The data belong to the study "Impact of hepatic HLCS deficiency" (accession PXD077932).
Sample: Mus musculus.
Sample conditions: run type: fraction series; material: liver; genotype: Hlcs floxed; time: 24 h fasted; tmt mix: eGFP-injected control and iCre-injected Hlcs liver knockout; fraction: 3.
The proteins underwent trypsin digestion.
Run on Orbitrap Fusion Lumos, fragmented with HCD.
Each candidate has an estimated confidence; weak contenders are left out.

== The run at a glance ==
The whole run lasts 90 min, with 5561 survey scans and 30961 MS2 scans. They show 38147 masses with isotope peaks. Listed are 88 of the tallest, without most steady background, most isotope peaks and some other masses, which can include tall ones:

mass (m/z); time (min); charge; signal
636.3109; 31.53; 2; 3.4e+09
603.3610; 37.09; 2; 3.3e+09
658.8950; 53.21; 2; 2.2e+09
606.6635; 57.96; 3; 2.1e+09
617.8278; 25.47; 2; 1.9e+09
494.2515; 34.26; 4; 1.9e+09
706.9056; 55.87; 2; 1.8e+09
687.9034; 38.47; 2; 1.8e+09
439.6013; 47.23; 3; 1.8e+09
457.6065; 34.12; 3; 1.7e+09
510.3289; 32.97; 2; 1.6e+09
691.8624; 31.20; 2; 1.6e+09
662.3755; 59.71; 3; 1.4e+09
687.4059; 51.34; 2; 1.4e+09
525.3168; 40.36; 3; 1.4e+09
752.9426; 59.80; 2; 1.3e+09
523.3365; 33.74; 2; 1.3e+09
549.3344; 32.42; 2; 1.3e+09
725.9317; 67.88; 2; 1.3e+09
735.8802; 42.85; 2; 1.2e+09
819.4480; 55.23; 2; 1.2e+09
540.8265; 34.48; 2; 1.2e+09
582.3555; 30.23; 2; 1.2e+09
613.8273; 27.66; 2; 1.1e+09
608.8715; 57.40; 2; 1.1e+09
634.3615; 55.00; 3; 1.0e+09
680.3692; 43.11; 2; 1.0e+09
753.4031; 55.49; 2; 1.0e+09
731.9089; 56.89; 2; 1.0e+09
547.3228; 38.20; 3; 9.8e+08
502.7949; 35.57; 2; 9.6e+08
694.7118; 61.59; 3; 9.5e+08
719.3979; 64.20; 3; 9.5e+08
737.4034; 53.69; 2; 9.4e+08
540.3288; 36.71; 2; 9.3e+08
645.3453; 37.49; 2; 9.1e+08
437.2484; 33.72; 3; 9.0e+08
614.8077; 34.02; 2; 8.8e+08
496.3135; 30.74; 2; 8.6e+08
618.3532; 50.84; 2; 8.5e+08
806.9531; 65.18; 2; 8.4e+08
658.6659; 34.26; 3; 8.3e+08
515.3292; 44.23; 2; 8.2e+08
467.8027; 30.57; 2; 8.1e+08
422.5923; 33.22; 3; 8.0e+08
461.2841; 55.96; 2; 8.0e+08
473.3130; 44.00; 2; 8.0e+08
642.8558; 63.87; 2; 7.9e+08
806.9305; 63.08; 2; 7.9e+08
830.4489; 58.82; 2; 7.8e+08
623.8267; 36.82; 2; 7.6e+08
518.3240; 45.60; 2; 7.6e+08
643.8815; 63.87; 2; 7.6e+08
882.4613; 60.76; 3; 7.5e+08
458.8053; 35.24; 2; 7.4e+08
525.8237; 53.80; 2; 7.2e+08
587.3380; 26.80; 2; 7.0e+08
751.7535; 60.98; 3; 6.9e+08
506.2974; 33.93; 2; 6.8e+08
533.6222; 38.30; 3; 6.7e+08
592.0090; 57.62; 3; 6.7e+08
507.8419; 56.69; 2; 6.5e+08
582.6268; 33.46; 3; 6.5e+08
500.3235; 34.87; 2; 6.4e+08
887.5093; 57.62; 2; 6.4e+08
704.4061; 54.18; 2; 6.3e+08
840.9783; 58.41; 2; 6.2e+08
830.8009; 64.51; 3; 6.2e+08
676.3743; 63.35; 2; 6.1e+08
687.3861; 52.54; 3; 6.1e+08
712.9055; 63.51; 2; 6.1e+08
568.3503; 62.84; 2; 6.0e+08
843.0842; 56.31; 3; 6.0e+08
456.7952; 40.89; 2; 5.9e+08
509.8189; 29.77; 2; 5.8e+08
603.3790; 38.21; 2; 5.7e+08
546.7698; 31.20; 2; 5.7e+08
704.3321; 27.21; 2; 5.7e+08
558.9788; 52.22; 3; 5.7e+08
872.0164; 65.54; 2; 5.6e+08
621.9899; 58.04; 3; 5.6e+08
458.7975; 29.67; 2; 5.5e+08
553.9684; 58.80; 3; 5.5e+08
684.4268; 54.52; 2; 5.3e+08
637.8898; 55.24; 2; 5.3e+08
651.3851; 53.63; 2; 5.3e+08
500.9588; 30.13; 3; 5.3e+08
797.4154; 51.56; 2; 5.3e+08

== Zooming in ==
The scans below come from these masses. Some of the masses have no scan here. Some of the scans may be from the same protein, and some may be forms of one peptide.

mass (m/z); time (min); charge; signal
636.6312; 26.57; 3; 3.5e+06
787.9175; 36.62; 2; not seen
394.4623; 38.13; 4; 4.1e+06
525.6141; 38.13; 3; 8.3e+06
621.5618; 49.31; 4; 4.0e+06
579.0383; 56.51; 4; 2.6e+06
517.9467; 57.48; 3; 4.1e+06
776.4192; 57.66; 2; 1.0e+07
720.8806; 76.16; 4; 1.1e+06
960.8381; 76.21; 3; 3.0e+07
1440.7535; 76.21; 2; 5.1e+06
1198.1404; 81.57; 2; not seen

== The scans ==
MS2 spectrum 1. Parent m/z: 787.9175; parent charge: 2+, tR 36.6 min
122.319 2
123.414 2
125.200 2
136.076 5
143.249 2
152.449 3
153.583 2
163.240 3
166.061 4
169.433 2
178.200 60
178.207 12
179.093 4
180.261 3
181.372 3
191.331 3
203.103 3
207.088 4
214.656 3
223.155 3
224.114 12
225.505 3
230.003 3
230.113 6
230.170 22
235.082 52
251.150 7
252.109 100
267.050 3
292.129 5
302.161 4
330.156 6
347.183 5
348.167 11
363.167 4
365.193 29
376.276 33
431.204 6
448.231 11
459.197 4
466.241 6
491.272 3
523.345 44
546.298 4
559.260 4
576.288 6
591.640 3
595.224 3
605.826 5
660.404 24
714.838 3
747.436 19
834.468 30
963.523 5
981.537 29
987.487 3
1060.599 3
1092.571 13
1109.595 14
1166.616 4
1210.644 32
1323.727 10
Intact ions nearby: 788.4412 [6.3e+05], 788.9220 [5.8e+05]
Match: NHLTQFSSHFK[TMT6plex]
Estimated probability: 0.99
Annotation: {"252.11": "b(2)", "235.08": "b(2)-17", "523.35": "y(2)", "376.28": "y(1)", "1210.64": "y(8)", "834.47": "y(5)", "981.54": "y(6)", "365.19": "b(3)", "660.40": "y(3)", "230.17": "cleaved tag", "747.44": "y(4)", "1109.60": "y(7)", "1092.57": "y(7)-17", "224.11": "a(2)", "348.17": "b(3)-17", "448.23": "b(4)-18", "1323.73": "y(9)", "251.15": "int HL", "466.24": "b(4)", "230.11": "int TQ", "576.29": "b(5)-18", "347.18": "b(3)-18", "605.83": "y(8)^2", "963.52": "y(6)-18", "363.17": "int QFS", "459.20": "int FSSH", "546.30": "y(7)-18^2", "223.16": "int HL-28", "491.27": "y(6)^2"}

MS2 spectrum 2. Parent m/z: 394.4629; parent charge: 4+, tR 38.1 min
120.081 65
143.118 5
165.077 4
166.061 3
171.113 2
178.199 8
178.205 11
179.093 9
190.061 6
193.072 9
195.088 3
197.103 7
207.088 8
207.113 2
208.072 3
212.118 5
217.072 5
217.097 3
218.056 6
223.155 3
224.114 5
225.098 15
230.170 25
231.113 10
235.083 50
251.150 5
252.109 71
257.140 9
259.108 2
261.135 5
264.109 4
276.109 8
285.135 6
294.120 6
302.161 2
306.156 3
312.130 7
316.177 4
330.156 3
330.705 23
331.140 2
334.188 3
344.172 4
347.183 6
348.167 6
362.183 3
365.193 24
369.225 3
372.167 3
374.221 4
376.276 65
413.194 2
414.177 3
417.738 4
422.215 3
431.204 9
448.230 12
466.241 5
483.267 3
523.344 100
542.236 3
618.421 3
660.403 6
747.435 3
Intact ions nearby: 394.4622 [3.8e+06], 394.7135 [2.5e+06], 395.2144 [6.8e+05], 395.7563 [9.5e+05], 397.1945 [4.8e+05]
The same neutral mass as scan 1, in a different charge state. The peaks in common include that scan's b(2), b(3), b(4), y(1), y(2), y(3) and y(4).
Match: NHLTQFSSHFK[TMT6plex]
Estimated probability: 0.99
Annotation: {"523.34": "y(2)", "252.11": "b(2)", "120.08": "immonium F", "376.28": "y(1)", "235.08": "b(2)-17", "230.17": "cleaved tag", "365.19": "b(3)", "330.71": "y(3)^2", "225.10": "int SH", "448.23": "b(4)-18", "257.14": "int HF-28", "207.09": "int SH-18", "197.10": "int SH-28", "312.13": "int SSH", "348.17": "b(3)-17", "294.12": "int SSH-18", "347.18": "b(3)-18", "660.40": "y(3)", "285.14": "int HF", "224.11": "a(2)", "466.24": "b(4)", "251.15": "int HL", "417.74": "y(5)^2", "374.22": "y(4)^2", "223.16": "int HL-28", "372.17": "int SHF", "747.44": "y(4)", "362.18": "b(6)-18^2"}

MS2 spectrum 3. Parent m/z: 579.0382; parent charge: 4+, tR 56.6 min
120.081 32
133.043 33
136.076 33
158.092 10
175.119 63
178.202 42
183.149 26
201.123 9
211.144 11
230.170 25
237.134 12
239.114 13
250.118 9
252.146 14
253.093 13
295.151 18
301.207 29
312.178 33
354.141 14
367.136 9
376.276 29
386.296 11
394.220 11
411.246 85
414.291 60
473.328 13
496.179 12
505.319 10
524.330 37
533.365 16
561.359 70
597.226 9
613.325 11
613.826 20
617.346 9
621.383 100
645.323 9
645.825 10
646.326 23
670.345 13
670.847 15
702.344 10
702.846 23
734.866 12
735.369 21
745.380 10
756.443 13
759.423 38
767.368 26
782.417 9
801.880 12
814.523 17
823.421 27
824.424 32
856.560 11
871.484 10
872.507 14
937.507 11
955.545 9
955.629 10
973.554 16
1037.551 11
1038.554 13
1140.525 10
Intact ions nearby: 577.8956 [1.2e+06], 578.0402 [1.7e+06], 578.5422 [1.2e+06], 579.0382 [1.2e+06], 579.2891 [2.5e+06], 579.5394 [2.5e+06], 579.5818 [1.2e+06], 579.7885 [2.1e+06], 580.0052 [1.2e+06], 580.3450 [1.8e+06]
Match: [TMT6plex]-ALFM[Oxidation]DITHDNEC[Carbamidomethyl]PIVHR
Estimated probability: 0.99
Annotation: {"621.38": "y(5)", "411.25": "y(3)", "561.36": "b(3)", "175.12": "y(1)", "414.29": "b(2)", "759.42": "b(5)-64", "524.33": "y(4)", "312.18": "y(2)", "133.04": "immonium C(cam)", "120.08": "immonium F", "301.21": "b(1)", "823.42": "b(5)", "183.15": "int PI-28", "230.17": "cleaved tag", "295.15": "y(2)-17", "973.55": "b(7)-64", "533.37": "a(3)", "354.14": "int THD", "872.51": "b(6)-64", "253.09": "int HD", "239.11": "int TH", "1038.55": "b(7)+i", "237.13": "int VH", "496.18": "int HDNE", "386.30": "a(2)", "1037.55": "b(7)", "394.22": "y(3)-17", "211.14": "int PI", "702.34": "b(10)^2", "645.83": "b(9)^2+i", "158.09": "y(1)-17", "645.32": "b(9)^2", "367.14": "int HDN"}

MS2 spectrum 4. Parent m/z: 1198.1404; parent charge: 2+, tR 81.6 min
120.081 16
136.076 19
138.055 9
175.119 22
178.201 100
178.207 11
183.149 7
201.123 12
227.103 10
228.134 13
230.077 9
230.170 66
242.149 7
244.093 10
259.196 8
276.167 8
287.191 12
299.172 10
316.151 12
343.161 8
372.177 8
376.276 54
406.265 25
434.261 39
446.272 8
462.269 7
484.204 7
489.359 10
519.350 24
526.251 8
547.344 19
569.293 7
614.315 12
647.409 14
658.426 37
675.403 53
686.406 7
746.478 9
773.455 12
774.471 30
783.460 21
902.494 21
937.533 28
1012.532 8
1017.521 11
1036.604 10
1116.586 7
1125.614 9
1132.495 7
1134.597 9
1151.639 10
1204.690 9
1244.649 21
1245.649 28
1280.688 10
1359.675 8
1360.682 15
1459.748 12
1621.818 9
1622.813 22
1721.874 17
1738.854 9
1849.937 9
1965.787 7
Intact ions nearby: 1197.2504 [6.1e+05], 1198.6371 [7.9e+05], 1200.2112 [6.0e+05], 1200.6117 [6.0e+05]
Match: [TMT6plex]-GFIQVYVDQVDEDIVAVTR
Estimated probability: 0.99
Annotation: {"230.17": "cleaved tag", "675.40": "b(4)", "434.26": "b(2)", "658.43": "y(6)", "774.47": "b(5)", "937.53": "b(6)", "1245.65": "y(11)+i", "406.27": "a(2)", "519.35": "a(3)", "175.12": "y(1)", "1622.81": "b(12)", "902.49": "y(8)", "1244.65": "y(11)", "136.08": "immonium Y", "547.34": "b(3)", "120.08": "immonium F", "647.41": "a(4)", "228.13": "int QV", "201.12": "int VT", "614.32": "y(11)-17^2", "287.19": "b(1)", "773.46": "y(7)", "1017.52": "y(9)", "1151.64": "b(8)", "1036.60": "b(7)", "244.09": "int DQ", "746.48": "a(5)", "1621.82": "y(14)", "1134.60": "b(8)-17", "446.27": "y(4)", "343.16": "int VDQ", "276.17": "y(2)", "1359.68": "y(12)", "259.20": "a(1)", "1116.59": "y(10)", "242.15": "int IQ"}

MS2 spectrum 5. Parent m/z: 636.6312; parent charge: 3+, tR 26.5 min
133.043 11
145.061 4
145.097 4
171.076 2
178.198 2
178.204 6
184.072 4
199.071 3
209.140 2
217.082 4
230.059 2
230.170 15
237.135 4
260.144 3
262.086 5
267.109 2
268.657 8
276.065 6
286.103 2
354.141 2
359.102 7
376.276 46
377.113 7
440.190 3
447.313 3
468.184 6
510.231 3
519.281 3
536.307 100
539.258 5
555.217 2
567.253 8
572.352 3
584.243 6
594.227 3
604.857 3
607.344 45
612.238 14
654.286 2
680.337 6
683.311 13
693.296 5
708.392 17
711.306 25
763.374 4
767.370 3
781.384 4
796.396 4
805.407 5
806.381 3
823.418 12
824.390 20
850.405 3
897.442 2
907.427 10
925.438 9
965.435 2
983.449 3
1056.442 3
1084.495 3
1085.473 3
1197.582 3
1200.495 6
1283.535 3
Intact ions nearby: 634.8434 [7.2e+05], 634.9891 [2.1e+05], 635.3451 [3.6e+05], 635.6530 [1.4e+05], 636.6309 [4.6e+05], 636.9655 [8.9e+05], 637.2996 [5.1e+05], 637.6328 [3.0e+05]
Match: GSGGSEHVLTC[Carbamidomethyl]DTAC[Carbamidomethyl]K[TMT6plex]
Estimated probability: 0.99
Annotation: {"536.31": "y(2)", "376.28": "y(1)", "607.34": "y(3)", "711.31": "b(8)", "824.39": "b(9)", "708.39": "y(4)", "230.17": "cleaved tag", "612.24": "b(7)", "683.31": "a(8)", "823.42": "y(5)", "133.04": "immonium C(cam)", "907.43": "b(10)-18", "925.44": "b(10)", "268.66": "y(2)^2", "377.11": "int TC[Carbamidomethyl]D", "359.10": "int TC[Carbamidomethyl]D-18", "1200.50": "b(12)", "584.24": "a(7)", "276.07": "int C[Carbamidomethyl]D", "693.30": "b(8)-18", "805.41": "y(5)-18", "262.09": "int TC[Carbamidomethyl]", "237.14": "int HV", "145.06": "b(2)", "184.07": "b(3)-18", "217.08": "int SE", "796.40": "a(9)", "594.23": "b(7)-18", "1084.50": "y(7)", "1197.58": "y(8)", "983.45": "y(6)", "1085.47": "b(11)", "519.28": "y(2)-17", "199.07": "int SE-18", "806.38": "b(9)-18", "1283.54": "b(13)-18", "260.14": "y(2)-17^2", "897.44": "a(10)", "965.44": "y(6)-18", "209.14": "int HV-28", "354.14": "int SEH", "267.11": "int EH"}

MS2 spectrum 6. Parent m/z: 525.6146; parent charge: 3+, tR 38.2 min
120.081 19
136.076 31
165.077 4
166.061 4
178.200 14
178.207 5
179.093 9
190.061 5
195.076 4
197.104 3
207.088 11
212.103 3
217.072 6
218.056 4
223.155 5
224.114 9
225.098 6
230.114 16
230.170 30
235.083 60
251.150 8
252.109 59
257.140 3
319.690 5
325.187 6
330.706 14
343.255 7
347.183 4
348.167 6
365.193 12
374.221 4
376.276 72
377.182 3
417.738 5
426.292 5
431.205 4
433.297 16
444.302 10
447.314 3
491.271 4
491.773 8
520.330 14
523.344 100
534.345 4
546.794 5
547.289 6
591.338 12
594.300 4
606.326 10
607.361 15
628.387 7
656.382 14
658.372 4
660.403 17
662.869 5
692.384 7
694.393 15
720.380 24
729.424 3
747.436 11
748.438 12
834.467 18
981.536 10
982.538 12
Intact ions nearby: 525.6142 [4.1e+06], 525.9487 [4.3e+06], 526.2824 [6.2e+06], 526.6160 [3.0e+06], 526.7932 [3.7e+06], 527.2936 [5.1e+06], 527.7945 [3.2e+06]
The same neutral mass as scan 2, at another charge and at about the same time. Shared peaks include that scan's b(3), y(1), y(2), y(3), y(3)^2, y(4), y(4)^2 and y(5)^2.
Match: NHLTQFSSHFK[TMT6plex]
Estimated probability: 0.99
Annotation: {"523.34": "y(2)", "376.28": "y(1)", "235.08": "b(2)-17", "252.11": "b(2)", "230.17": "cleaved tag", "120.08": "immonium F", "834.47": "y(5)", "660.40": "y(3)", "230.11": "int TQ", "330.71": "y(3)^2", "365.19": "b(3)", "207.09": "int SH-18", "747.44": "y(4)", "981.54": "y(6)", "224.11": "a(2)", "251.15": "int HL", "225.10": "int SH", "348.17": "b(3)-17", "223.16": "int HL-28", "417.74": "y(5)^2", "491.27": "y(6)^2", "374.22": "y(4)^2", "347.18": "b(3)-18", "594.30": "b(5)", "377.18": "int TQF", "212.10": "int TQ-18", "197.10": "int SH-28", "729.42": "y(4)-18"}

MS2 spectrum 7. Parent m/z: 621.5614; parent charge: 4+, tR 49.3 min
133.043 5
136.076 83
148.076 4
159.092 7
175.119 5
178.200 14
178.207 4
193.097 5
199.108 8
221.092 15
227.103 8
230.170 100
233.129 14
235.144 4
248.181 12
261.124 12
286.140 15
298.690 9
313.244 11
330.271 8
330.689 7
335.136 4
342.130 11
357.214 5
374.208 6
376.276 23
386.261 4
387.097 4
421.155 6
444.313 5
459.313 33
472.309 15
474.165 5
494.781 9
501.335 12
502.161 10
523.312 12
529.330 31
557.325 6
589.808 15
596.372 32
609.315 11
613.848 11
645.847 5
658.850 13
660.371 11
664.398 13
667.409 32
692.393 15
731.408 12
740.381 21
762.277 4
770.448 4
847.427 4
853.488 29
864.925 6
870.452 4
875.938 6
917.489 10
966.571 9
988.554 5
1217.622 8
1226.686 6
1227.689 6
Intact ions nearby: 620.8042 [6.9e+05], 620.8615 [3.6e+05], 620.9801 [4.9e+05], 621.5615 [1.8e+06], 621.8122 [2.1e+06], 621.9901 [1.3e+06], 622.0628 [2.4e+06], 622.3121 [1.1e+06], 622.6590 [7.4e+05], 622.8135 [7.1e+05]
Match: YGNK[TMT6plex]PEDC[Carbamidomethyl]PYLWAHM[Oxidation]K[TMT6plex]
Estimated probability: 0.99
Annotation: {"230.17": "cleaved tag", "136.08": "immonium Y", "459.31": "y(2)-64", "596.37": "y(3)-64", "667.41": "y(4)-64", "529.33": "int GNK[TMT6plex]", "853.49": "y(5)-64", "376.28": "y(1)", "221.09": "b(2)", "692.39": "b(4)", "664.40": "a(4)", "731.41": "y(4)", "523.31": "y(2)", "342.13": "int PED", "613.85": "y(8)-64^2", "660.37": "y(3)", "502.16": "int PEDC[Carbamidomethyl]", "917.49": "y(5)", "966.57": "y(6)-64", "298.69": "y(3)-64^2", "159.09": "immonium W", "330.69": "y(3)^2", "421.16": "int C[Carbamidomethyl]PY", "374.21": "int PYL", "1226.69": "y(8)-64", "1227.69": "y(8)-64+i", "645.85": "y(8)^2", "193.10": "a(2)", "133.04": "immonium C(cam)", "762.28": "int PEDC[Carbamidomethyl]PY", "335.14": "b(3)"}

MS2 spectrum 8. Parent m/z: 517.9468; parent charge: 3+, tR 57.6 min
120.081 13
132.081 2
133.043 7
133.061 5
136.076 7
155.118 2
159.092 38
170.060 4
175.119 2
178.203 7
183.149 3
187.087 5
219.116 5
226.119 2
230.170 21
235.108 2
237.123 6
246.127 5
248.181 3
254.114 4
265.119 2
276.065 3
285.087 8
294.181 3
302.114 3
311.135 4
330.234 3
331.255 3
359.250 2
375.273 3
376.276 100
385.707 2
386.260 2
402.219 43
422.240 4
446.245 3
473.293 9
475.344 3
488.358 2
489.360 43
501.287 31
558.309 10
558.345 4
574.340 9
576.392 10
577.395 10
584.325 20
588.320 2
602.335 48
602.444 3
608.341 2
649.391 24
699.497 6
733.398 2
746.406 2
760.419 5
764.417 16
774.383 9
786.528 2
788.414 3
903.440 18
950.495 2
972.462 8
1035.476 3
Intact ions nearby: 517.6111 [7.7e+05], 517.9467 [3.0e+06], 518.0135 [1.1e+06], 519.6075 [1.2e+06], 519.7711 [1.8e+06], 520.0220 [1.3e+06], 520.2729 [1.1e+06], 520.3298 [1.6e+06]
Match: [TMT6plex]-GDVTWDC[Carbamidomethyl]IK[TMT6plex]
Estimated probability: 0.99
Annotation: {"376.28": "y(1)", "602.34": "b(4)", "489.36": "y(2)", "402.22": "b(2)", "159.09": "immonium W", "501.29": "b(3)", "649.39": "y(3)", "230.17": "cleaved tag", "584.33": "b(4)-18", "903.44": "b(6)", "764.42": "y(4)", "574.34": "a(4)", "473.29": "a(3)", "133.04": "immonium C(cam)", "760.42": "a(5)", "276.07": "int DC[Carbamidomethyl]", "788.41": "b(5)", "302.11": "int WD", "746.41": "y(4)-18", "359.25": "y(1)-17", "950.50": "y(5)"}

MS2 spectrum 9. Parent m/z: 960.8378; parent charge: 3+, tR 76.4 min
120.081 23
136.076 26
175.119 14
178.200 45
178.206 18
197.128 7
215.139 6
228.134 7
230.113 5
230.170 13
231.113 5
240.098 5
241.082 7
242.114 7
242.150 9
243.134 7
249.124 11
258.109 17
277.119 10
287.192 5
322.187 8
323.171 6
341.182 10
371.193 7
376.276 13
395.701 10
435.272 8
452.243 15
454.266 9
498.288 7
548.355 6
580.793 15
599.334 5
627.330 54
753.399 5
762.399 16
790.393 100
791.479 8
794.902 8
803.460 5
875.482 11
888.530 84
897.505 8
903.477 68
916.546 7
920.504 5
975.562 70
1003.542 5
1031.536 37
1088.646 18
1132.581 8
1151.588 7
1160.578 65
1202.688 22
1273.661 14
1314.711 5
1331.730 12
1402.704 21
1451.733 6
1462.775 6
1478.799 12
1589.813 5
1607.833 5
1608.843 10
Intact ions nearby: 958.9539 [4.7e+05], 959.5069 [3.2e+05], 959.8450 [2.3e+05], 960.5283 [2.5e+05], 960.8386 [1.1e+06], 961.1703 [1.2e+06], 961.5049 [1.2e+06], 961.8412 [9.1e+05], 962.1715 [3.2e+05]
Match: [TMT6plex]-GPNEYIQEIEFENLSPGSVIIFR
Estimated probability: 0.99
Annotation: {"790.39": "b(5)", "888.53": "y(8)", "975.56": "y(9)", "903.48": "b(6)", "1160.58": "b(8)", "627.33": "b(4)", "1031.54": "b(7)", "136.08": "immonium Y", "120.08": "immonium F", "1202.69": "y(11)", "1402.70": "b(10)", "1088.65": "y(10)", "258.11": "int QE", "762.40": "a(5)", "1273.66": "b(9)", "175.12": "y(1)", "230.17": "cleaved tag", "1331.73": "y(12)", "1478.80": "y(13)", "249.12": "int EF-28", "875.48": "a(6)", "277.12": "int EF", "341.18": "int PGSV", "1608.84": "y(14)+i", "242.15": "int IQ", "454.27": "int PGSVI", "1132.58": "a(8)", "322.19": "y(2)", "435.27": "y(3)", "791.48": "y(7)", "243.13": "int EI", "498.29": "b(3)", "228.13": "int NL", "242.11": "int SPG", "371.19": "int IQE", "215.14": "int EI-28", "548.36": "y(4)", "1314.71": "y(12)-17", "599.33": "a(4)", "240.10": "int QE-18", "1607.83": "y(14)", "1003.54": "a(7)", "287.19": "b(1)", "230.11": "int QE-28"}

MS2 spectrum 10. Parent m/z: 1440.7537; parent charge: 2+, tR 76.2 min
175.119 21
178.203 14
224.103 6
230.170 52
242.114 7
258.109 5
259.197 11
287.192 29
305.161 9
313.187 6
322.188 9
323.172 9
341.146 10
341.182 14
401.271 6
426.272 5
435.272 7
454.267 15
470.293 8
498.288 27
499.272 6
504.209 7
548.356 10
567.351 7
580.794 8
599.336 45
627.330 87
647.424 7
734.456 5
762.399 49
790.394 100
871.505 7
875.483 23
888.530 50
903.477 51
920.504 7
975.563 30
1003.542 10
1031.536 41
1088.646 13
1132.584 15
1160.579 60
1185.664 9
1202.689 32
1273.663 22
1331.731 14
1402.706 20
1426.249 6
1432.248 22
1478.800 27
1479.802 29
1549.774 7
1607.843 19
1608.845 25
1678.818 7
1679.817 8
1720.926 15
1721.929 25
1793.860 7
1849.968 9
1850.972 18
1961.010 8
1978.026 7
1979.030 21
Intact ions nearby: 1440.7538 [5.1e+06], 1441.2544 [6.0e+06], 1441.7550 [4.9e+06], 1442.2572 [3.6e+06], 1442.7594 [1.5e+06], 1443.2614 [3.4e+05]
The same neutral mass as scan 9, at another charge and at about the same time. Shared peaks include that scan's y(4), y(8), y(9), y(10), y(11), y(12), y(13) and y(14).
Match: [TMT6plex]-GPNEYIQEIEFENLSPGSVIIFR
Estimated probability: 0.99
Annotation: {"790.39": "b(5)", "627.33": "b(4)", "1160.58": "b(8)", "230.17": "cleaved tag", "903.48": "b(6)", "888.53": "y(8)", "762.40": "a(5)", "599.34": "a(4)", "1031.54": "b(7)", "1202.69": "y(11)", "975.56": "y(9)", "1479.80": "y(13)+i", "287.19": "b(1)", "1478.80": "y(13)", "498.29": "b(3)", "1608.85": "y(14)+i", "1721.93": "y(15)+i", "875.48": "a(6)", "1432.25": "precursor-17^2", "1273.66": "b(9)", "175.12": "y(1)", "1402.71": "b(10)", "1607.84": "y(14)", "1850.97": "y(16)+i", "454.27": "int PGSVI", "1132.58": "a(8)", "1720.93": "y(15)", "341.18": "int PGSV", "1331.73": "y(12)", "1088.65": "y(10)", "259.20": "a(1)", "1003.54": "a(7)", "341.15": "int PNE", "548.36": "y(4)", "322.19": "y(2)", "1185.66": "y(11)-17", "1849.97": "y(16)", "305.16": "y(2)-17", "1961.01": "y(17)-17", "1679.82": "b(12)+i", "470.29": "a(3)", "435.27": "y(3)", "242.11": "int SPG", "1978.03": "y(17)", "1678.82": "b(12)", "567.35": "int PGSVII", "504.21": "int PNEY", "1549.77": "b(11)", "647.42": "y(5)", "871.51": "y(8)-17", "224.10": "int SPG-18", "734.46": "y(6)", "258.11": "int QE"}

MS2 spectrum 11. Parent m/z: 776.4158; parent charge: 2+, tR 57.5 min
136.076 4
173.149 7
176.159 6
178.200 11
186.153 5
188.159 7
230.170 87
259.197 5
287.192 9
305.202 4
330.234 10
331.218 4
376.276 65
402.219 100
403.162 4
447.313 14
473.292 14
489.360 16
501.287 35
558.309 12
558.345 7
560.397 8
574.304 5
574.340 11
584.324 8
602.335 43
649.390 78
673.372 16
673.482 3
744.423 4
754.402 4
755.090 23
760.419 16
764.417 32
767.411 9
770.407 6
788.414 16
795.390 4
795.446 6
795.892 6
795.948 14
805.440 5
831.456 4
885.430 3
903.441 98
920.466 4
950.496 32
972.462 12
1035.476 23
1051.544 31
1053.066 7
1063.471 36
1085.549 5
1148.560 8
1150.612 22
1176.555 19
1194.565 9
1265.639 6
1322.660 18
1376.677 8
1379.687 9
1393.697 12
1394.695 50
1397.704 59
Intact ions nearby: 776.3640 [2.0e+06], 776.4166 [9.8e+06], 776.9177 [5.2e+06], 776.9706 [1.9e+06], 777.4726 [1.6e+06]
The same neutral mass as scan 8, at another charge and at about the same time. Recurring here: that scan's b(4), b(5), b(6), y(1), y(2), y(3), y(4) and y(5).
Match: [TMT6plex]-GDVTWDC[Carbamidomethyl]IK[TMT6plex]
Estimated probability: 0.99
Annotation: {"402.22": "b(2)", "903.44": "b(6)", "230.17": "cleaved tag", "649.39": "y(3)", "376.28": "y(1)", "602.34": "b(4)", "1063.47": "b(7)", "501.29": "b(3)", "950.50": "y(5)", "764.42": "y(4)", "1051.54": "y(6)", "1035.48": "a(7)", "1150.61": "y(7)", "1176.56": "b(8)", "489.36": "y(2)", "788.41": "b(5)", "760.42": "a(5)", "473.29": "a(3)", "574.34": "a(4)", "767.41": "precursor-18^2", "287.19": "b(1)", "1148.56": "a(8)", "584.32": "b(4)-18", "770.41": "b(5)-18", "1265.64": "y(8)", "259.20": "a(1)", "403.16": "int TWD", "885.43": "b(6)-18"}

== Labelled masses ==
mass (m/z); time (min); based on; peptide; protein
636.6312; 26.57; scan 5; GSGGSEHVLTC[Carbamidomethyl]DTAC[Carbamidomethyl]K[TMT6plex]; Tmem214
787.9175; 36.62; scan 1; NHLTQFSSHFK[TMT6plex]; Agl
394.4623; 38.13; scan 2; NHLTQFSSHFK[TMT6plex]; Agl
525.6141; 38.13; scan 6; NHLTQFSSHFK[TMT6plex]; Agl
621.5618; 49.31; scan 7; YGNK[TMT6plex]PEDC[Carbamidomethyl]PYLWAHM[Oxidation]K[TMT6plex]; Agl
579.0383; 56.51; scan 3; [TMT6plex]-ALFM[Oxidation]DITHDNEC[Carbamidomethyl]PIVHR; Agl
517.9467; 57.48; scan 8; [TMT6plex]-GDVTWDC[Carbamidomethyl]IK[TMT6plex]; Tmem214
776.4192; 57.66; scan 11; [TMT6plex]-GDVTWDC[Carbamidomethyl]IK[TMT6plex]; Tmem214
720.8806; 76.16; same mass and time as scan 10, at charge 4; [TMT6plex]-GPNEYIQEIEFENLSPGSVIIFR; Agl
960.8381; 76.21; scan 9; [TMT6plex]-GPNEYIQEIEFENLSPGSVIIFR; Agl
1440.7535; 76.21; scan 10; [TMT6plex]-GPNEYIQEIEFENLSPGSVIIFR; Agl
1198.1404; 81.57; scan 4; [TMT6plex]-GFIQVYVDQVDEDIVAVTR; Agl

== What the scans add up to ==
- Scans 1, 2, 3, 4, 6, 7, 9 and 10: 5 peptides of Glycogen debranching enzyme (Agl, F8VPN4). These scans cover residues 495-510, 619-635, 716-734, 827-849 and 865-875 of its 1532 residues.
- Scans 5, 8 and 11: 2 peptides of Transmembrane protein 214 (Tmem214, Q8BM55). These scans cover residues 454-469 and 647-655 of its 687 residues.